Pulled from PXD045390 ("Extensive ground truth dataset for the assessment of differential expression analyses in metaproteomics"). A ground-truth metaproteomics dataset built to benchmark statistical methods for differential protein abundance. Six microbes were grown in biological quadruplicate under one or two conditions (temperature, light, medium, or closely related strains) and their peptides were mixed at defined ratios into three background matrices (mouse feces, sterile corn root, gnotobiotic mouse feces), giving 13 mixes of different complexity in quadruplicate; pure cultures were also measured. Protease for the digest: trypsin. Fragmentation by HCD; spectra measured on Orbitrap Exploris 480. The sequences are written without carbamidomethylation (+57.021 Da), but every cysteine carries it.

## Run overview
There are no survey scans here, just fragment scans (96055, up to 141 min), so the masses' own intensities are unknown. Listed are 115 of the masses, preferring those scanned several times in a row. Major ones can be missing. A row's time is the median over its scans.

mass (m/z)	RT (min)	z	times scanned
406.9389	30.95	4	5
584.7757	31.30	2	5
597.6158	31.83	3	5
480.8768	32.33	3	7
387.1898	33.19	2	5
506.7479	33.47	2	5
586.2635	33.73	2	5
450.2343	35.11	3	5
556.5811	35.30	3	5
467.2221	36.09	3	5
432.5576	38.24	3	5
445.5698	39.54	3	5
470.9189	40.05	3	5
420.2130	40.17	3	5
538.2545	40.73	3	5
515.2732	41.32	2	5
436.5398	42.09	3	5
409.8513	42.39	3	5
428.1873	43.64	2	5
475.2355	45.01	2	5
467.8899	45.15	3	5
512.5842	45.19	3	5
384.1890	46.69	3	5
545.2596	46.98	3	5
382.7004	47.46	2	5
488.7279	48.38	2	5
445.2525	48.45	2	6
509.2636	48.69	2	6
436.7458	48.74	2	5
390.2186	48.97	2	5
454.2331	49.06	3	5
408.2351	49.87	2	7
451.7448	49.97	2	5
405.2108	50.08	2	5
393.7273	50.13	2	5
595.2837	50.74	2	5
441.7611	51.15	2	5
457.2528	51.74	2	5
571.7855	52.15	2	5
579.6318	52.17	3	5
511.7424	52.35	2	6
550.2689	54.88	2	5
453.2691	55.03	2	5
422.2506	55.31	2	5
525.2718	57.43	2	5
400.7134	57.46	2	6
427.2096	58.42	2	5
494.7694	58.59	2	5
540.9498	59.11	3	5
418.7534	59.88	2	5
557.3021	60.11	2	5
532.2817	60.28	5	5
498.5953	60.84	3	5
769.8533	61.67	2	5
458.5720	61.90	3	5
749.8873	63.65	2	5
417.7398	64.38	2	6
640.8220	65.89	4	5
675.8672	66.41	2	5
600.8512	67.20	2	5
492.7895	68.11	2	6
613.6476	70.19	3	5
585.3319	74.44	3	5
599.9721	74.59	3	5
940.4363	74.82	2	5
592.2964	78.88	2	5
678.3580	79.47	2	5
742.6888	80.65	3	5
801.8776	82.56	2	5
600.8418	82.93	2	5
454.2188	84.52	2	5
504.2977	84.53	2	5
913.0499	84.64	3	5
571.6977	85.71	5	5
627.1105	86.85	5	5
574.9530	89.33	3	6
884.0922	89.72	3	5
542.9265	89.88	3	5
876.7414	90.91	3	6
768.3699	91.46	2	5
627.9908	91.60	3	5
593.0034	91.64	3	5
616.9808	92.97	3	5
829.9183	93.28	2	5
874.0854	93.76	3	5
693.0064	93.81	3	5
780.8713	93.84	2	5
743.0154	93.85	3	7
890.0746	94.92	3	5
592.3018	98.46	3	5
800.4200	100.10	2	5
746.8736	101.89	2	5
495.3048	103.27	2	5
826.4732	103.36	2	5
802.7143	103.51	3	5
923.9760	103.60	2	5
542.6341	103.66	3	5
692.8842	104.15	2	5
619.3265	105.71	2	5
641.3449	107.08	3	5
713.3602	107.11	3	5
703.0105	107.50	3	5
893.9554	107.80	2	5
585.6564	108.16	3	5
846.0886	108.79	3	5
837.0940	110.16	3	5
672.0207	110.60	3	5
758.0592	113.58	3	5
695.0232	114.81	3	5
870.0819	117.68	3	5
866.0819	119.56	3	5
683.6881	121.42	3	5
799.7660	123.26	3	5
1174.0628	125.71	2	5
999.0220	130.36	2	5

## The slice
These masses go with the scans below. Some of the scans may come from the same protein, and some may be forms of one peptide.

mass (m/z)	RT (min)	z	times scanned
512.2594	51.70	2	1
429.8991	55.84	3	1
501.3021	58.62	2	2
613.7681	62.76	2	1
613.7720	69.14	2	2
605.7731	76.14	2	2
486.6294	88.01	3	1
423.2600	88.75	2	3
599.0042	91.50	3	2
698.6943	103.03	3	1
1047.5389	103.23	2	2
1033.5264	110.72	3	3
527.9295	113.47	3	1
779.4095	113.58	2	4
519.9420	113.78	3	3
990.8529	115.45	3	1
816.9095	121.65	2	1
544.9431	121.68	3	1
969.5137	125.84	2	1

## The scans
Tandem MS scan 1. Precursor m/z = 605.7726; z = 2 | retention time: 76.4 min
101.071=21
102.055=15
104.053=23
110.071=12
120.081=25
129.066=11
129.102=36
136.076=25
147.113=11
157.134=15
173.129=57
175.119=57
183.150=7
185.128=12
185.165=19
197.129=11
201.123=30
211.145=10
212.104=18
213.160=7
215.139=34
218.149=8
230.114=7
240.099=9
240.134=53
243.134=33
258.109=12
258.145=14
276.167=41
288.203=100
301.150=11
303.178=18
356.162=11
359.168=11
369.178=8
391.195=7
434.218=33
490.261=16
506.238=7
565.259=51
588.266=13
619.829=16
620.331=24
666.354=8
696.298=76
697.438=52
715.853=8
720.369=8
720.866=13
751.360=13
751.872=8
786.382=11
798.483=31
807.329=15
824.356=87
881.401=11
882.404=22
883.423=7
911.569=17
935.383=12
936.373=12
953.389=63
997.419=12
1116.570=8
Proposed sequence: GSLEQMMMQR
Probability: 99%
Matched peaks: 101.071 -> immonium Q; 102.055 -> immonium E; 104.053 -> immonium M; 175.119 -> y1; 240.134 -> b3-18; 258.145 -> b3; 303.178 -> y2; 369.178 -> b4-18; 434.218 -> y3; 565.259 -> y4; 696.298 -> y5; 807.329 -> y6-17; 824.356 -> y6; 935.383 -> y7-18; 936.373 -> y7-17
Another precursor seems to contribute: GTAALTPAVIAAR (2+), giving 230.114 -> b3; 301.150 -> b4; 697.438 -> y7; 798.483 -> y8; 911.569 -> y9

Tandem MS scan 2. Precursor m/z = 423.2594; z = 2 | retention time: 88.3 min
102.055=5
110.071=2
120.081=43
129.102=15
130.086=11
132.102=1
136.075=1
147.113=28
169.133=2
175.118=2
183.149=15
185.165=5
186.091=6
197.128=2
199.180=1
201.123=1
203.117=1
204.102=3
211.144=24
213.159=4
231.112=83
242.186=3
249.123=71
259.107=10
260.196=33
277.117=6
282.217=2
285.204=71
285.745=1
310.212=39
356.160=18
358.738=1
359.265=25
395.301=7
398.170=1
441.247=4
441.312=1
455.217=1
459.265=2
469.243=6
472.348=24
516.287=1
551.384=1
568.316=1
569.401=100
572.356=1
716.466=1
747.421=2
Proposed sequence: EFPLVIK
Probability: 99%
Matched peaks: 102.055 -> a1; 120.081 -> immonium F; 129.102 -> y1-18; 130.086 -> y1-17; 147.113 -> y1; 183.149 -> internal PL-28; 185.165 -> internal LV-28; 211.144 -> internal PL; 213.159 -> internal LV; 242.186 -> y2-18; 249.123 -> a2; 259.107 -> b2-18; 260.196 -> y2; 277.117 -> b2; 285.204 -> y5^2; 310.212 -> internal PLV; 356.160 -> b3-18; 358.738 -> y6^2; 359.265 -> y3; 469.243 -> b4-18; 472.348 -> y4; 568.316 -> b5-18; 569.401 -> y5; 716.466 -> y6

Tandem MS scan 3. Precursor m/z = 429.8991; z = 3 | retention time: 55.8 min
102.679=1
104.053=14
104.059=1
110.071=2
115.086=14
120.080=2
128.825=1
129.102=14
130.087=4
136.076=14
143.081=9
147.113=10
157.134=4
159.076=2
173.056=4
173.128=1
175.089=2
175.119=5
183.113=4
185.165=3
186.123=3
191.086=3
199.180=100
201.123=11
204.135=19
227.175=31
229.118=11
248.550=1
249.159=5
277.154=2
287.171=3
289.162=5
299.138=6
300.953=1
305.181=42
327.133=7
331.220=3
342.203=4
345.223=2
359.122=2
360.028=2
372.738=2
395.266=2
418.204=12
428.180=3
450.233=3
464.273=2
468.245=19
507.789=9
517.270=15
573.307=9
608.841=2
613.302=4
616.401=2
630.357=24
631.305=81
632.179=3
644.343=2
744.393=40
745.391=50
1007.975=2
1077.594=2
Proposed sequence: AAMSGLLSPERR
Probability: 75%
Matched peaks: 104.053 -> immonium M; 115.086 -> a2; 143.081 -> b2; 175.119 -> y1; 331.220 -> y2; 464.273 -> y8^2; 507.789 -> y9^2; 573.307 -> y10^2; 644.343 -> b7

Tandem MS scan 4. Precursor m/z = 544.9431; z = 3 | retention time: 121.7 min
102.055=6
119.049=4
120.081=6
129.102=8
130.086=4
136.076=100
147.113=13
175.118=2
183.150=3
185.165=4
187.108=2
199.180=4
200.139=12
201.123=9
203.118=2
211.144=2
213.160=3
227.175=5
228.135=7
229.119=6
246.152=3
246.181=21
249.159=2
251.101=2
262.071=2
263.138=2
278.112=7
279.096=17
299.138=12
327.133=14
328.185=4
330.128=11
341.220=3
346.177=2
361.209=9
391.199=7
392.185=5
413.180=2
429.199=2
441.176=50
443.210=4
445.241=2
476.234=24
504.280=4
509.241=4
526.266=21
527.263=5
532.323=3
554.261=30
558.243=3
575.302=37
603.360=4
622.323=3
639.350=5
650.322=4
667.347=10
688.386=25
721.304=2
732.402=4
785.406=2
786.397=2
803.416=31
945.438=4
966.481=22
Proposed sequence: YYNIIYDLVDDVK
Probability: 99%
Matched peaks: 129.102 -> y1-18; 130.086 -> y1-17; 136.076 -> immonium Y; 147.113 -> y1; 185.165 -> internal LV-28; 199.180 -> internal II-28; 200.139 -> internal NI-28; 201.123 -> internal DL-28; 213.160 -> internal LV; 227.175 -> internal II; 228.135 -> internal NI; 229.119 -> internal DL; 246.181 -> y2; 251.101 -> internal YD-28; 278.112 -> internal YN; 279.096 -> internal YD; 299.138 -> a2; 327.133 -> b2; 328.185 -> internal DLV; 330.128 -> internal VDD; 341.220 -> internal NII; 361.209 -> y3; 391.199 -> internal YNI; 413.180 -> a3; 429.199 -> internal VDDV; 441.176 -> b3; 443.210 -> internal DLVD; 476.234 -> y4; 504.280 -> internal YNII; 526.266 -> a4; 554.261 -> b4; 575.302 -> y5; 639.350 -> a5; 650.322 -> b5-17; 667.347 -> b5; 688.386 -> y6; 785.406 -> y7-18; 803.416 -> y7; 945.438 -> b7; 966.481 -> y8

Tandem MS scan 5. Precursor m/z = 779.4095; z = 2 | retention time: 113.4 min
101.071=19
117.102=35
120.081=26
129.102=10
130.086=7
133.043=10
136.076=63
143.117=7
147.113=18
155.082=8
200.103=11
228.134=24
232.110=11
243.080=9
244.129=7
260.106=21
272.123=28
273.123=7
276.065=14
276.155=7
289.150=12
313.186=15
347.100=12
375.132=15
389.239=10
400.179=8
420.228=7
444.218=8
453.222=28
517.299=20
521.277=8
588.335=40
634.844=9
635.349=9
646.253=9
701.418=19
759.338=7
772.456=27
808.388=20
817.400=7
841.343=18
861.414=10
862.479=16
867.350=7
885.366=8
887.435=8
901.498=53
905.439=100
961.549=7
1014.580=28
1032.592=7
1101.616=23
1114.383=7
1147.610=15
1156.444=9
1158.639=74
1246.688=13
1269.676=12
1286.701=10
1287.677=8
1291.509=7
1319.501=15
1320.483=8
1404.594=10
Proposed sequence: GDVQGSIEAIAGALEK
Probability: 99%
Matched peaks: 101.071 -> immonium Q; 129.102 -> y1-18; 130.086 -> y1-17; 147.113 -> y1; 244.129 -> a3; 272.123 -> b3; 276.155 -> y2; 389.239 -> y3; 400.179 -> b4; 517.299 -> y5; 588.335 -> y6; 634.844 -> y13-18^2; 635.349 -> y13-18^2 M+1; 701.418 -> y7; 772.456 -> y8; 901.498 -> y9; 1014.580 -> y10; 1101.616 -> y11; 1158.639 -> y12; 1269.676 -> y13-17; 1286.701 -> y13
Another precursor seems to contribute: QAIVDAVFQGAAAVAK (2+), giving 200.103 -> b2; 313.186 -> b3; 862.479 -> y9; 961.549 -> y10; 1147.610 -> y12

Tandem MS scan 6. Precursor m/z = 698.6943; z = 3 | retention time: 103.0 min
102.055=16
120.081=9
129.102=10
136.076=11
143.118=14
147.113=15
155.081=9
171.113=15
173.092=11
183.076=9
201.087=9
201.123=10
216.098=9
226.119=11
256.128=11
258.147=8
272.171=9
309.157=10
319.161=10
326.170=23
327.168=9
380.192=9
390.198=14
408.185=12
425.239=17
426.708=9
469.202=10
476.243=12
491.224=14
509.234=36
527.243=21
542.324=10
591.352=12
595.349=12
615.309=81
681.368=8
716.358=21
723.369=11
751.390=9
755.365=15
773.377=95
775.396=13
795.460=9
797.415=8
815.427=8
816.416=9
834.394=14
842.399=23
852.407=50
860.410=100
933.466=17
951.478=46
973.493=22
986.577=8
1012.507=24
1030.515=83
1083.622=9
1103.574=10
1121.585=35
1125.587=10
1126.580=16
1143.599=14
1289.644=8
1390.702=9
Proposed sequence: EAGPATPVEVLGLSGTPQAGDK
Probability: 99%
Matched peaks: 102.055 -> a1; 129.102 -> y1-18; 143.118 -> internal LG-28; 147.113 -> y1; 155.081 -> internal GP; 171.113 -> internal LG; 173.092 -> a2; 183.076 -> b2-18; 201.087 -> b2; 201.123 -> internal LS; 226.119 -> internal PQ; 256.128 -> internal GTP; 258.147 -> internal GLS; 309.157 -> internal TPQ-18; 319.161 -> y3; 326.170 -> internal PVE; 327.168 -> internal TPQ; 390.198 -> y4; 408.185 -> b5-18; 425.239 -> internal PVEV; 469.202 -> internal PQAGD; 509.234 -> b6-18; 527.243 -> b6; 595.349 -> internal PVEVLG; 615.309 -> y6; 716.358 -> y7; 723.369 -> b8; 755.365 -> y8-18; 773.377 -> y8; 834.394 -> b9-18; 842.399 -> y9-18; 852.407 -> b9; 860.410 -> y9; 933.466 -> b10-18; 951.478 -> b10; 973.493 -> y10; 1012.507 -> y11-18; 1030.515 -> y11; 1103.574 -> b12-18; 1121.585 -> b12; 1125.587 -> y12-18; 1126.580 -> y12-17; 1143.599 -> y12

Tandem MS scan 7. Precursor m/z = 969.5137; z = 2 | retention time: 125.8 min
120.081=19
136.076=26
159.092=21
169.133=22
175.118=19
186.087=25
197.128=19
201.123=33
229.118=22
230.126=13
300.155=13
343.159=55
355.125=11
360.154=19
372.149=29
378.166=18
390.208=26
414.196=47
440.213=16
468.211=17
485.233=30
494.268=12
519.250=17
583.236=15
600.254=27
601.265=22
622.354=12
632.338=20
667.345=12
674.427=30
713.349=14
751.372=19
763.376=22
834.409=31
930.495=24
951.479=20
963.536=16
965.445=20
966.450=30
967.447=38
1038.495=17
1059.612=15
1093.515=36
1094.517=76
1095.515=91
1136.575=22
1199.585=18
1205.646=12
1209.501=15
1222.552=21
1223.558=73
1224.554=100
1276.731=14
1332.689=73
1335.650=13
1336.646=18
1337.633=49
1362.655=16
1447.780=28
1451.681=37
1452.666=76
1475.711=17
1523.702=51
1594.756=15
Proposed sequence: ETFIGNAEILEVFNITK
Probability: 90%
Matched peaks: 120.081 -> immonium F; 360.154 -> b3-18; 378.166 -> b3; 622.354 -> y5; 1059.612 -> y9-17; 1199.585 -> b11-18; 1276.731 -> y11; 1447.780 -> y13
Another precursor seems to contribute: DLNAADIEGAMAMIEGSAR (2+), giving 175.118 -> y1; 229.118 -> b2; 343.159 -> b3; 390.208 -> y4; 414.196 -> b4; 485.233 -> b5; 519.250 -> y5; 632.338 -> y6; 713.349 -> b7; 763.376 -> y7; 834.409 -> y8; 1093.515 -> y11; 1222.552 -> y12

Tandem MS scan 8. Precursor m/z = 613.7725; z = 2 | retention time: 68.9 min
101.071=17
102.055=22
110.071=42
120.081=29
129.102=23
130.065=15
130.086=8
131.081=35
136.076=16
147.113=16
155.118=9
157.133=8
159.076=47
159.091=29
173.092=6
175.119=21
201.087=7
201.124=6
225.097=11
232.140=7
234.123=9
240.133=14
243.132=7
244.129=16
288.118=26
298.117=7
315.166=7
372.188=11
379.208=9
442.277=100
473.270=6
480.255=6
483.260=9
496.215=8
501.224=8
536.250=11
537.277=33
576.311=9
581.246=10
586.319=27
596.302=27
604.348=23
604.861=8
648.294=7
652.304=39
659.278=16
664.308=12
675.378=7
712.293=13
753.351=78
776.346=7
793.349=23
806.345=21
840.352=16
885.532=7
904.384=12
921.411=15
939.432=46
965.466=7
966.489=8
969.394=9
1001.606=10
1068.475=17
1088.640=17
Proposed sequence: GSLEQMM(+15.99)MQR
Probability: 45%
Next best: GSLEQMMM(+15.99)QR, 40%; GSLEQM(+15.99)MMQR, 5%
Matched peaks (best match): 101.071 -> immonium Q; 102.055 -> immonium E; 175.119 -> y1; 240.133 -> b3-18; 648.294 -> y5-64; 712.293 -> y5; 840.352 -> y6; 969.394 -> y7
Another precursor seems to contribute: ESHAAYFLQEQEMTR (3+), giving 496.215 -> b5; 536.250 -> y4; 659.278 -> b6; 664.308 -> y5; 793.349 -> y6; 806.345 -> b7; 921.411 -> y7

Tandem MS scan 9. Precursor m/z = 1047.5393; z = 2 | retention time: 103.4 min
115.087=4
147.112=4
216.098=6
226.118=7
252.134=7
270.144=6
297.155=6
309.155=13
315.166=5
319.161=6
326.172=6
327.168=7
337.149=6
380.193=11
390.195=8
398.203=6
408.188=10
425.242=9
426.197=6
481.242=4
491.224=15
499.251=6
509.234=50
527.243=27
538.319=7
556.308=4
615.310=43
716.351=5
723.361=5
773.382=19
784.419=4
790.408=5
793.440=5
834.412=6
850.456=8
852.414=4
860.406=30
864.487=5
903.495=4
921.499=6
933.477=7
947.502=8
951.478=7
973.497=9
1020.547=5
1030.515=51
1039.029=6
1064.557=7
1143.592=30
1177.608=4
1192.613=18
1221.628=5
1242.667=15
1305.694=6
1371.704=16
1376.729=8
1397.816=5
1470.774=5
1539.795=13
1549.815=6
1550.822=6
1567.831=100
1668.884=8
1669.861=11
The same neutral mass as scan 6, at another charge and at about the same time. The peaks in common include scan 6's y4, y6, y7, y8, y9, y10, y11 and y12.
Proposed sequence: EAGPATPVEVLGLSGTPQAGDK
Probability: 99%
Matched peaks: 147.112 -> y1; 226.118 -> internal PQ; 252.134 -> internal PAT-18; 270.144 -> internal PAT; 297.155 -> internal PQA; 309.155 -> internal TPQ-18; 315.166 -> internal GLSG; 319.161 -> y3; 326.172 -> internal PVE; 327.168 -> internal TPQ; 337.149 -> b4-18; 390.195 -> y4; 398.203 -> a5; 408.188 -> b5-18; 425.242 -> internal PVEV; 426.197 -> b5; 499.251 -> a6; 509.234 -> b6-18; 527.243 -> b6; 538.319 -> internal PVEVL; 615.310 -> y6; 716.351 -> y7; 723.361 -> b8; 773.382 -> y8; 784.419 -> y16^2; 834.412 -> b9-18; 852.414 -> b9; 860.406 -> y9; 933.477 -> b10-18; 947.502 -> y20^2; 951.478 -> b10; 973.497 -> y10; 1030.515 -> y11; 1039.029 -> p-17^2; 1064.557 -> b11; 1143.592 -> y12; 1242.667 -> y13; 1371.704 -> y14; 1470.774 -> y15; 1549.815 -> y16-18; 1550.822 -> y16-17; 1567.831 -> y16; 1668.884 -> y17

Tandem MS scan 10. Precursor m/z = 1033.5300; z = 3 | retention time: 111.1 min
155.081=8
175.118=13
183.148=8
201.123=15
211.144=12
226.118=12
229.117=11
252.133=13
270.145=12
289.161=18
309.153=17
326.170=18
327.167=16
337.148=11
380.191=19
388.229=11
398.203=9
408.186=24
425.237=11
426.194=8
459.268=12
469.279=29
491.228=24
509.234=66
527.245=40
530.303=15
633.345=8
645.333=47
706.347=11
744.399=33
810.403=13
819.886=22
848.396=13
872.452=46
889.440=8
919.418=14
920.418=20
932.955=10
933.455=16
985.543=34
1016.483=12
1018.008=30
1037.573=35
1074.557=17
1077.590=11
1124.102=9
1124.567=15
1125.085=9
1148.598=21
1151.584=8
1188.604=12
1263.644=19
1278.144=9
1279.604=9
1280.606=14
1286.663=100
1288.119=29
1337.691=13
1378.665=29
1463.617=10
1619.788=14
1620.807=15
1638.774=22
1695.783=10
Compared with scan 9, the neutral mass is about 1004.50 Da heavier. Shared peaks include that scan's b5 and b6. Shifted by that mass, divided by the ion's charge: that scan's y6 to 1619.788 (y15 here), y16^2 to 1286.663 (y25^2 here).
Proposed sequence: EAGPATPVEVLGLSGTPQAGDKFAVVESESR
Probability: 90%
Matched peaks: 175.118 -> y1; 226.118 -> internal AGP; 252.133 -> internal PAT-18; 270.145 -> internal PAT; 309.153 -> internal TPQ-18; 326.170 -> internal PVE; 327.167 -> internal TPQ; 337.148 -> b4-18; 398.203 -> a5; 408.186 -> b5-18; 425.237 -> internal PVEV; 426.194 -> b5; 509.234 -> b6-18; 527.245 -> b6; 810.403 -> y15^2; 889.440 -> y17^2; 932.955 -> y18^2; 933.455 -> b10-18; 1018.008 -> y20^2; 1074.557 -> y21^2; 1188.604 -> y23^2; 1278.144 -> y25-17^2; 1286.663 -> y25^2; 1619.788 -> y15
Another precursor seems to contribute: DIGSGPYDDYLQVDAAVNR (2+), giving 229.117 -> b2; 289.161 -> y2; 388.229 -> y3; 459.268 -> y4; 530.303 -> y5; 645.333 -> y6; 744.399 -> y7; 872.452 -> y8; 985.543 -> y9; 1148.598 -> y10; 1378.665 -> y12; 1638.774 -> y14; 1695.783 -> y15

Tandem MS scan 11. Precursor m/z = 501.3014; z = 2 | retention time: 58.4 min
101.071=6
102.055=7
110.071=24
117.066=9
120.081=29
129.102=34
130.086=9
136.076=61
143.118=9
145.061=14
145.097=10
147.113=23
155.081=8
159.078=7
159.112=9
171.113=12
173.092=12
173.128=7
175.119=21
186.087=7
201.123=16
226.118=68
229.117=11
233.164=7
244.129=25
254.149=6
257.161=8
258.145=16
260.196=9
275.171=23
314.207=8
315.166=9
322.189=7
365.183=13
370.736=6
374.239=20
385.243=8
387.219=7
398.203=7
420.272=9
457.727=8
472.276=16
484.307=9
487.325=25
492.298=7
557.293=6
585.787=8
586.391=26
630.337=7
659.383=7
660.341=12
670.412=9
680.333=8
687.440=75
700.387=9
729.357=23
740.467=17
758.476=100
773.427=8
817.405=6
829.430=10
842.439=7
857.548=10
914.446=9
Proposed sequence: GSVATVLVQK
Probability: 99%
Matched peaks: 101.071 -> immonium Q; 117.066 -> a2; 129.102 -> y1-18; 130.086 -> y1-17; 143.118 -> internal VA-28; 145.061 -> b2; 145.097 -> internal AT-28; 147.113 -> y1; 155.081 -> internal AT-18; 171.113 -> internal VA; 173.092 -> internal AT; 173.128 -> internal TV-28; 201.123 -> internal TV; 226.118 -> b3-18; 244.129 -> b3; 257.161 -> y2-18; 258.145 -> y2-17; 275.171 -> y2; 314.207 -> internal TVL; 315.166 -> b4; 370.736 -> y7-18^2; 374.239 -> y3; 385.243 -> internal ATVL; 398.203 -> b5-18; 420.272 -> y8-18^2; 487.325 -> y4; 492.298 -> p-18^2; 586.391 -> y5; 670.412 -> y6-17; 687.440 -> y6; 740.467 -> y7-18; 758.476 -> y7; 857.548 -> y8

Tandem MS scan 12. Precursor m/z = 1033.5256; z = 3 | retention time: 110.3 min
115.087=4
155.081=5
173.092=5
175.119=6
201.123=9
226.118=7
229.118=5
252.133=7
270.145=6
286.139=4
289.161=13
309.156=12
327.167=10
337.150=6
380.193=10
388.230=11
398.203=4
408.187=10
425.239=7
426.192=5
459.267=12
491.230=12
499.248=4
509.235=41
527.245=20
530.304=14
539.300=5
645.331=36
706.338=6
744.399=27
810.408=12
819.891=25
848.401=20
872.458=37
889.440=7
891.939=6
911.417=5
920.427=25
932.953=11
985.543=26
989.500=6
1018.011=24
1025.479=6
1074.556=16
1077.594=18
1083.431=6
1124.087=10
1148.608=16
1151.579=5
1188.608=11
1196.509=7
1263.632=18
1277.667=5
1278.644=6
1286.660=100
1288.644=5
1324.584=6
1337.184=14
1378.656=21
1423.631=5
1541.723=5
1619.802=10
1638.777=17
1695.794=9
The same precursor as scan 10. The peaks in common include that scan's y15, y15^2, y17^2, y18^2, y20^2, y21^2, y23^2 and y25^2.
Proposed sequence: EAGPATPVEVLGLSGTPQAGDKFAVVESESR
Probability: 90%
Matched peaks: 173.092 -> a2; 175.119 -> y1; 226.118 -> internal AGP; 252.133 -> internal PAT-18; 270.145 -> internal PAT; 309.156 -> internal TPQ-18; 327.167 -> internal TPQ; 337.150 -> b4-18; 398.203 -> a5; 408.187 -> b5-18; 425.239 -> internal PVEV; 426.192 -> b5; 499.248 -> a6; 509.235 -> b6-18; 527.245 -> b6; 706.338 -> y6; 810.408 -> y15^2; 889.440 -> y17^2; 932.953 -> y18^2; 989.500 -> y19^2; 1018.011 -> y20^2; 1074.556 -> y21^2; 1124.087 -> y22^2; 1188.608 -> y23^2; 1277.667 -> y25-18^2; 1286.660 -> y25^2; 1337.184 -> y26^2; 1619.802 -> y15
Another precursor seems to contribute: DIGSGPYDDYLQVDAAVNR (2+), giving 229.118 -> b2; 286.139 -> b3; 289.161 -> y2; 388.230 -> y3; 459.267 -> y4; 530.304 -> y5; 645.331 -> y6; 744.399 -> y7; 872.458 -> y8; 985.543 -> y9; 1083.431 -> b10; 1148.608 -> y10; 1196.509 -> b11; 1263.632 -> y11; 1378.656 -> y12; 1423.631 -> b13; 1541.723 -> y13; 1638.777 -> y14; 1695.794 -> y15

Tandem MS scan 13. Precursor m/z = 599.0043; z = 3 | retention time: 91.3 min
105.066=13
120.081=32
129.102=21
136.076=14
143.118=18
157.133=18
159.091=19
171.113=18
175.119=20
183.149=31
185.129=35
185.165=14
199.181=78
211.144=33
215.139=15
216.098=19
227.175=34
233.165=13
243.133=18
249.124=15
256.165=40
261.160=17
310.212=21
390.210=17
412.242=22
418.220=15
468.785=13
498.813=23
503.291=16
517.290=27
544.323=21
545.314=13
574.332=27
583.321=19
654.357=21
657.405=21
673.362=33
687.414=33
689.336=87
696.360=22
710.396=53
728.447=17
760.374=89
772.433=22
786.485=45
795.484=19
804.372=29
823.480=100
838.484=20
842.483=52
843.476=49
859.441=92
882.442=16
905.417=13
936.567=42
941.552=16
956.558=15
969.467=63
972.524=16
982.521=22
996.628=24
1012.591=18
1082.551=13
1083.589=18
Proposed sequence: GTLRPGQIIVAGDVWGR
Probability: 99%
Matched peaks: 159.091 -> immonium W; 175.119 -> y1; 412.242 -> b8^2; 418.220 -> y3; 468.785 -> b9^2; 517.290 -> y4; 689.336 -> y6; 710.396 -> b7; 760.374 -> y7; 795.484 -> a8; 823.480 -> b8; 859.441 -> y8; 936.567 -> b9; 972.524 -> y9
Another precursor seems to contribute: IAAVNALANLAR (2+), giving 185.129 -> b2; 256.165 -> b3; 544.323 -> y5; 657.405 -> y6; 838.484 -> b9; 842.483 -> y8; 941.552 -> y9; 1012.591 -> y10

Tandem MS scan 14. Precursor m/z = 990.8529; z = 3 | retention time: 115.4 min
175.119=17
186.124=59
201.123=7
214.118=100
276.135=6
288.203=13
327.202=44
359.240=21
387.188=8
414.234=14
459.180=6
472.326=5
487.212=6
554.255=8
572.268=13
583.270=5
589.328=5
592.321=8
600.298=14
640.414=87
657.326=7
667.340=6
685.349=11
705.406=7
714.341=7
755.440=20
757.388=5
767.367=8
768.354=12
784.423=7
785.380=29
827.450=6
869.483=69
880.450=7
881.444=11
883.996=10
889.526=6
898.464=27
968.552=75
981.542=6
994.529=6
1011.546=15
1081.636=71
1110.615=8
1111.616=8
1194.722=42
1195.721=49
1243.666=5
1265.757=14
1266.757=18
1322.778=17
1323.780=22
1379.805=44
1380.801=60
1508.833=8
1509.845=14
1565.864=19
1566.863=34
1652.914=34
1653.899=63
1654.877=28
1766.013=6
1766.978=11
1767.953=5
Proposed sequence: IVHSGAGGITESDISLAEASNAAIIGFNVR at M+1
Probability: 60%
Next best: RKTGIEPEAYLAQICTQLPPSALEER, 15%
Matched peaks (best match): 175.119 -> y1; 592.321 -> y5; 705.406 -> y6; 889.526 -> y8

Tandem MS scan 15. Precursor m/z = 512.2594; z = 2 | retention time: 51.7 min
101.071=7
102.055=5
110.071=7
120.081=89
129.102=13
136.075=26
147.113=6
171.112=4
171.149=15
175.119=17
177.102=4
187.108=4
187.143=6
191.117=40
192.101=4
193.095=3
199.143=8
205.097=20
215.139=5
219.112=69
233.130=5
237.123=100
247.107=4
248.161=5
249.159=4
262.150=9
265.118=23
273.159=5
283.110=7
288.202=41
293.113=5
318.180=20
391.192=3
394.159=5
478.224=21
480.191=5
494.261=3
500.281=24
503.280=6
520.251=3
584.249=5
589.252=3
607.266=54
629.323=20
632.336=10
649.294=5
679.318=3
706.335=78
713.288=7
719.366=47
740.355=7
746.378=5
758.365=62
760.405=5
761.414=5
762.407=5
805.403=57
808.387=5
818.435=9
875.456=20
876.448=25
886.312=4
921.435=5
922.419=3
Proposed sequence: FAVVESESR
Probability: 99%
Matched peaks: 102.055 -> immonium E; 120.081 -> immonium F; 171.112 -> internal AV; 171.149 -> internal VV-28; 175.119 -> y1; 191.117 -> a2; 199.143 -> internal VV; 219.112 -> b2; 262.150 -> y2; 318.180 -> b3; 391.192 -> y3; 478.224 -> y4; 589.252 -> y5-18; 607.266 -> y5; 706.335 -> y6; 805.403 -> y7
Another precursor seems to contribute: TYEEPDLR (2+), giving 265.118 -> b2; 288.202 -> y2; 394.159 -> b3; 500.281 -> y4; 629.323 -> y5; 758.365 -> y6; 921.435 -> y7

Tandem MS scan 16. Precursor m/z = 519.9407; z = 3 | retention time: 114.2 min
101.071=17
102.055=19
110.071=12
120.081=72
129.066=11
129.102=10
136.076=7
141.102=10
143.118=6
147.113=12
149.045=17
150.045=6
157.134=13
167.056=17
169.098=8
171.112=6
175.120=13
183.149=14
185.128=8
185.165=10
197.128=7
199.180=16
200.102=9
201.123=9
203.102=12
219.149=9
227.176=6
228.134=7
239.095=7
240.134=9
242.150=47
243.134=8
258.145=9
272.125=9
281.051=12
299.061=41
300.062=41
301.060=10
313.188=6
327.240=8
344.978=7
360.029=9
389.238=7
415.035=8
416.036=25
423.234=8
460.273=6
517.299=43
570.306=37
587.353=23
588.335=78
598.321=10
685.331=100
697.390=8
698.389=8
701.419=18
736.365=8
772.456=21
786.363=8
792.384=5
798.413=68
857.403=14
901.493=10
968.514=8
The same neutral mass as scan 5, at another charge. Recurring here: that scan's b3, y1, y3, y5, y6, y7, y8 and y9.
Proposed sequence: GDVQGSIEAIAGALEK
Probability: 99%
Matched peaks: 101.071 -> immonium Q; 102.055 -> immonium E; 129.102 -> y1-18; 147.113 -> y1; 200.102 -> internal AGA; 258.145 -> y2-18; 272.125 -> b3; 313.188 -> internal AIAG; 389.238 -> y3; 460.273 -> y4; 517.299 -> y5; 588.335 -> y6; 701.419 -> y7; 772.456 -> y8; 786.363 -> b8; 857.403 -> b9; 901.493 -> y9
Another precursor seems to contribute: AGLLDFTFR (2+), giving 129.066 -> b2; 175.120 -> y1; 242.150 -> b3; 423.234 -> y3; 570.306 -> y4; 685.331 -> y5; 798.413 -> y6; 968.514 -> y8

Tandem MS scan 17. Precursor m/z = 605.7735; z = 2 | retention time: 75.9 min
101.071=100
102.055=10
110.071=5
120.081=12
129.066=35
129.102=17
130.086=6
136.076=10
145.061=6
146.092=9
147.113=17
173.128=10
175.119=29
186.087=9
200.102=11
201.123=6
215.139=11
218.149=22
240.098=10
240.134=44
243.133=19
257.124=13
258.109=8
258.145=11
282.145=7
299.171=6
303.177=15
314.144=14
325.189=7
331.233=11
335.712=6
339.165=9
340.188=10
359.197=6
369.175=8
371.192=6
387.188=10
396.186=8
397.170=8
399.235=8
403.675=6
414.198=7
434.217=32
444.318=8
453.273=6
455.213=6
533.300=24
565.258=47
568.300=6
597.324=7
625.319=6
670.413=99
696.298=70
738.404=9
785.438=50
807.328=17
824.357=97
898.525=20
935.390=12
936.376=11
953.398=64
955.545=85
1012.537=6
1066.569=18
Same precursor as scan 1 and at about the same time. Recurring here: scan 1's b3, y1, y2, y3, y4, y5 and y6.
Proposed sequence: GSLEQMMMQR
Probability: 99%
Matched peaks: 101.071 -> immonium Q; 102.055 -> immonium E; 145.061 -> b2; 175.119 -> y1; 240.134 -> b3-18; 258.145 -> b3; 303.177 -> y2; 369.175 -> b4-18; 371.192 -> internal LEQ; 387.188 -> b4; 434.217 -> y3; 565.258 -> y4; 696.298 -> y5; 807.328 -> y6-17; 824.357 -> y6; 935.390 -> y7-18; 936.376 -> y7-17; 953.398 -> y7
Another precursor seems to contribute: GAQGLDPELIAK (2+), giving 129.066 -> b2; 147.113 -> y1; 218.149 -> y2; 257.124 -> b3; 314.144 -> b4; 331.233 -> y3; 444.318 -> y4; 670.413 -> y6; 785.438 -> y7; 898.525 -> y8; 955.545 -> y9

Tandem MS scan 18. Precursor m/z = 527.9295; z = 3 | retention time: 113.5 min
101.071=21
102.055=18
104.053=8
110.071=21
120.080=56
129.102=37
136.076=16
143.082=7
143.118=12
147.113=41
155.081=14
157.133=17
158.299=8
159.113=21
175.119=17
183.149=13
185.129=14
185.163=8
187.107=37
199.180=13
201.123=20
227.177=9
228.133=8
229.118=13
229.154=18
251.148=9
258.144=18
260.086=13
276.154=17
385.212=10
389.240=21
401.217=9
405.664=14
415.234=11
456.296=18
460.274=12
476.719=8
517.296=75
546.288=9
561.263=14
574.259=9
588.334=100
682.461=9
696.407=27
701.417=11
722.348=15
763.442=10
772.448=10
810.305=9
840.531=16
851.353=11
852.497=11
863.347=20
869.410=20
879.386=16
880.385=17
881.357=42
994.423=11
Relative to scan 5, the neutral mass is about 23.96 Da heavier. The peaks in common include that scan's y1, y2, y3, y5, y6, y7 and y8.
Proposed sequence: GDVQGSIEAIAGALEK + an aluminium ion in place of three protons (+23.958 Da) (site open)
Probability: 90%
Matched peaks: 101.071 -> immonium Q; 102.055 -> immonium E; 129.102 -> y1-18; 147.113 -> y1; 258.144 -> y2-18; 276.154 -> y2; 389.240 -> y3; 460.274 -> y4; 517.296 -> y5; 588.334 -> y6; 701.417 -> y7; 772.448 -> y8; 810.305 -> b8; 863.347 -> b9-18; 881.357 -> b9; 994.423 -> b10

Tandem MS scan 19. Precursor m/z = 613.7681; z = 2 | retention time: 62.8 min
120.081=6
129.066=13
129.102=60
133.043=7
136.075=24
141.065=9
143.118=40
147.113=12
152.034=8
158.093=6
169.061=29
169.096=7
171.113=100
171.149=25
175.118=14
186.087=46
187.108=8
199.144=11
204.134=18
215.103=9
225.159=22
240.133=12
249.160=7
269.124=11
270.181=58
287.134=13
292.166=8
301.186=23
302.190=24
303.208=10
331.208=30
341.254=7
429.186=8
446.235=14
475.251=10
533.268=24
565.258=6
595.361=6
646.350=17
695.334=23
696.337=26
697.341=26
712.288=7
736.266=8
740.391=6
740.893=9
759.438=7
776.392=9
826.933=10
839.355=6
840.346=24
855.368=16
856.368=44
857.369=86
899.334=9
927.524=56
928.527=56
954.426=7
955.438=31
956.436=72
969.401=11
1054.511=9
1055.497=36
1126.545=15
Compared with scan 17, the neutral mass is about 15.99 Da heavier. Recurring here: scan 17's y1 and y4. Moved by the same mass: scan 17's y5 to 712.288, y6 to 840.346, y7 to 969.401.
Proposed sequence: GSLEQM(+15.99)MMQR
Probability: 85%
Matched peaks: 158.093 -> y1-17; 175.118 -> y1; 240.133 -> b3-18; 565.258 -> y4; 712.288 -> y5; 840.346 -> y6; 969.401 -> y7
Another precursor seems to contribute: VAVVCGYGDVGK (2+), giving 147.113 -> y1; 171.113 -> b2; 204.134 -> y2; 270.181 -> b3; 475.251 -> y5; 695.334 -> y7; 855.368 -> y8; 954.426 -> y9

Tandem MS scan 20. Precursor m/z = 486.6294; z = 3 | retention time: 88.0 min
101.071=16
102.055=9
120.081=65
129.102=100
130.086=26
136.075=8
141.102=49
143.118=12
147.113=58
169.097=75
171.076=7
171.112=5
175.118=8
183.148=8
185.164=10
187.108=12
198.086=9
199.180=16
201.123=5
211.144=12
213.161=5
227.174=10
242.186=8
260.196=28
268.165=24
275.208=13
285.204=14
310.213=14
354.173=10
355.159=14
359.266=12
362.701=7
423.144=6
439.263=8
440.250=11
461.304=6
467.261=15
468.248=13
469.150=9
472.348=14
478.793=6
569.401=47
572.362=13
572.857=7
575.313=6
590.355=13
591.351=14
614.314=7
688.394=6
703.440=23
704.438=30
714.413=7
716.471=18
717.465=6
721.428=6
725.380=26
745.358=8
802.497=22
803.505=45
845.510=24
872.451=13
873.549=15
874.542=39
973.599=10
Against scan 2, the neutral mass is about 612.36 Da heavier. The peaks in common include that scan's y1, y2, y3, y4, y5, y5^2 and y6.
Proposed sequence: QSVGIKEFPLVIK
Probability: 99%
Matched peaks: 101.071 -> a1; 102.055 -> immonium E; 120.081 -> immonium F; 129.102 -> y1-18; 130.086 -> y1-17; 147.113 -> y1; 198.086 -> b2-18; 242.186 -> y2-18; 260.196 -> y2; 285.204 -> y5^2; 310.213 -> internal PLV; 354.173 -> b4-18; 355.159 -> b4-17; 359.266 -> y3; 362.701 -> b7-18^2; 467.261 -> b5-18; 468.248 -> b5-17; 472.348 -> y4; 478.793 -> y8-17^2; 569.401 -> y5; 572.362 -> y10^2; 716.471 -> y6; 725.380 -> b7-17; 845.510 -> y7; 872.451 -> b8-17; 973.599 -> y8

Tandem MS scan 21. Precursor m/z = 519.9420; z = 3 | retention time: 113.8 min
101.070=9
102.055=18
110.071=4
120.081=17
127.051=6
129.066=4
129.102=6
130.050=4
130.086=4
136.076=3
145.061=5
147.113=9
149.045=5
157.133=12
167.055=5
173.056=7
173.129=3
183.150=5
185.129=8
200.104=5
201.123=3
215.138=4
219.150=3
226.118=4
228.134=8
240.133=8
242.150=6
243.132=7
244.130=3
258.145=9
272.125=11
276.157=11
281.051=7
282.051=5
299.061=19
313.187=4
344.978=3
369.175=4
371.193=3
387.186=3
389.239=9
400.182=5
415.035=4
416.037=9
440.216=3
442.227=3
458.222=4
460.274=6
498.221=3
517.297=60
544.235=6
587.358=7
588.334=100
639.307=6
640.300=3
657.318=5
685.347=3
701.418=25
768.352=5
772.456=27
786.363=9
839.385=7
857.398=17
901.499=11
The same neutral mass as scan 5, in a different charge state and at about the same time. Shared peaks include scan 5's y1, y2, y3, y5, y6, y7, y8 and y9.
Proposed sequence: GDVQGSIEAIAGALEK
Probability: 99%
Matched peaks: 101.070 -> immonium Q; 102.055 -> immonium E; 129.066 -> internal AG; 129.102 -> y1-18; 130.086 -> y1-17; 145.061 -> a2; 147.113 -> y1; 157.133 -> internal AI-28; 173.056 -> b2; 173.129 -> internal SI-28; 185.129 -> internal AI; 200.104 -> internal AGA; 201.123 -> internal SI; 215.138 -> internal IE-28; 228.134 -> internal VQ; 242.150 -> internal IAG; 243.132 -> internal IE; 244.130 -> a3; 258.145 -> y2-18; 272.125 -> b3; 276.157 -> y2; 313.187 -> internal AIAG; 371.193 -> internal GALE; 387.186 -> internal GSIE; 389.239 -> y3; 400.182 -> b4; 460.274 -> y4; 517.297 -> y5; 544.235 -> b6; 588.334 -> y6; 639.307 -> b7-18; 657.318 -> b7; 701.418 -> y7; 768.352 -> b8-18; 772.456 -> y8; 786.363 -> b8; 839.385 -> b9-18; 857.398 -> b9; 901.499 -> y9

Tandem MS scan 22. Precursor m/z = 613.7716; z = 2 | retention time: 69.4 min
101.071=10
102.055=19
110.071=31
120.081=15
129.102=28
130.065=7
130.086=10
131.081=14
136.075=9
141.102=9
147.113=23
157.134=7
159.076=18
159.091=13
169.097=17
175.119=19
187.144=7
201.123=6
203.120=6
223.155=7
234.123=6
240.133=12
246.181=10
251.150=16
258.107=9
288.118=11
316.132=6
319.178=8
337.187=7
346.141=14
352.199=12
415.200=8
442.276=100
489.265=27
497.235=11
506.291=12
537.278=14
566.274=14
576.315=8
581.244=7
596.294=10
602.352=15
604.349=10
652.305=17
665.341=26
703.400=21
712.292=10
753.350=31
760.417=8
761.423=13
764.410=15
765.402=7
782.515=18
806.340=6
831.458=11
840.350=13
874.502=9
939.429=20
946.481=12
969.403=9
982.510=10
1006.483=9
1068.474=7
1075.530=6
Proposed sequence: GSLEQMMM(+15.99)QR
Probability: 40%
Next best: GSLEQMM(+15.99)MQR, 40%; GSLEQM(+15.99)MMQR, 5%
Matched peaks (best match): 101.071 -> immonium Q; 102.055 -> immonium E; 175.119 -> y1; 240.133 -> b3-18; 497.235 -> b5-18; 712.292 -> y5; 840.350 -> y6
Another precursor seems to contribute: IHPM(+15.99)AVVEDGATIGEGVK (3+), giving 147.113 -> y1; 246.181 -> y2; 251.150 -> b2; 489.265 -> y5; 566.274 -> b5; 602.352 -> y6; 665.341 -> b6; 703.400 -> y7; 764.410 -> b7; 831.458 -> y9; 946.481 -> y10; 1075.530 -> y11

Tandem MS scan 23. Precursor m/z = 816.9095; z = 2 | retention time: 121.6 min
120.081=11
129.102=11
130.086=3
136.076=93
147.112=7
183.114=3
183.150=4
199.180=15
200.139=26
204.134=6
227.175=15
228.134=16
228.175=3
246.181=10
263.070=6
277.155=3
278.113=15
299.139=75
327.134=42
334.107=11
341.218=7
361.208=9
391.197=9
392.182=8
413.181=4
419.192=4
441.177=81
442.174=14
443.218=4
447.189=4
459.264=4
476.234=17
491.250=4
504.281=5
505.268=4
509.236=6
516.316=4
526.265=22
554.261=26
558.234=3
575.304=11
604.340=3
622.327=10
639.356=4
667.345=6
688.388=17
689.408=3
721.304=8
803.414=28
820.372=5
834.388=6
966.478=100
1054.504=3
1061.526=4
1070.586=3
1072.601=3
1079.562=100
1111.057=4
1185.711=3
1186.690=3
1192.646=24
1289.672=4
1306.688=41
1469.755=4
Same neutral mass as scan 4, at another charge and at about the same time. Recurring here: that scan's y1, y2, y3, y4, y5, y6, y7 and y8.
Proposed sequence: YYNIIYDLVDDVK
Probability: 99%
Matched peaks: 129.102 -> y1-18; 130.086 -> y1-17; 136.076 -> immonium Y; 147.112 -> y1; 199.180 -> internal II-28; 200.139 -> internal NI-28; 227.175 -> internal II; 228.134 -> internal NI; 246.181 -> y2; 277.155 -> internal IY; 278.113 -> internal YN; 299.139 -> a2; 327.134 -> b2; 341.218 -> internal NII; 361.208 -> y3; 391.197 -> internal YNI; 392.182 -> internal IYD; 413.181 -> a3; 441.177 -> b3; 476.234 -> y4; 491.250 -> internal YDLV; 504.281 -> internal YNII; 505.268 -> internal IIYD; 526.265 -> a4; 554.261 -> b4; 575.304 -> y5; 667.345 -> b5; 688.388 -> y6; 803.414 -> y7; 966.478 -> y8; 1079.562 -> y9; 1192.646 -> y10; 1289.672 -> y11-17; 1306.688 -> y11; 1469.755 -> y12

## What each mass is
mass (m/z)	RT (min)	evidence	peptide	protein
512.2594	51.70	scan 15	FAVVESESR	infB
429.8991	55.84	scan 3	AAMSGLLSPERR (uncertain)	infB, if the peptide is right
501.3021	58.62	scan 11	GSVATVLVQK	infB
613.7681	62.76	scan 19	GSLEQM(+15.99)MMQR	infB
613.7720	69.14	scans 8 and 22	GSLEQMM(+15.99)MQR (site uncertain)	infB
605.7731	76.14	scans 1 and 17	GSLEQMMMQR	infB
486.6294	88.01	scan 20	QSVGIKEFPLVIK	infB
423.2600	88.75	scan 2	EFPLVIK	infB
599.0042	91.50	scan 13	GTLRPGQIIVAGDVWGR	infB
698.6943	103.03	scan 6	EAGPATPVEVLGLSGTPQAGDK	infB
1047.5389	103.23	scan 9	EAGPATPVEVLGLSGTPQAGDK	infB
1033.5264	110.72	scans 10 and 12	EAGPATPVEVLGLSGTPQAGDKFAVVESESR	infB
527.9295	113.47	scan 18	GDVQGSIEAIAGALEK with an aluminium ion in place of three protons (+23.958 Da) (unlocalised)	infB
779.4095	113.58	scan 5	GDVQGSIEAIAGALEK	infB
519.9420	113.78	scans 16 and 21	GDVQGSIEAIAGALEK	infB
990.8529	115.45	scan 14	IVHSGAGGITESDISLAEASNAAIIGFNVR at M+1 (uncertain)	infB, if the peptide is right
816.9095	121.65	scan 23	YYNIIYDLVDDVK	infB
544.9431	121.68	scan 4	YYNIIYDLVDDVK	infB
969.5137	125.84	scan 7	ETFIGNAEILEVFNITK	infB

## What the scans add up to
- Scans 1, 2, 4, 5, 6, 7, 8, 9, 10, 11, 12, 13, 15, 16, 17, 18, 19, 20, 21, 22 and 23: 11 peptides of Translation initiation factor IF-2 (infB, Q1MN39, Rhizobium johnstonii). These scans cover residues 605-631, 645-675, 700-738, 795-807 and 820-836 of its 917 residues. Scans 3 and 14 may belong here too.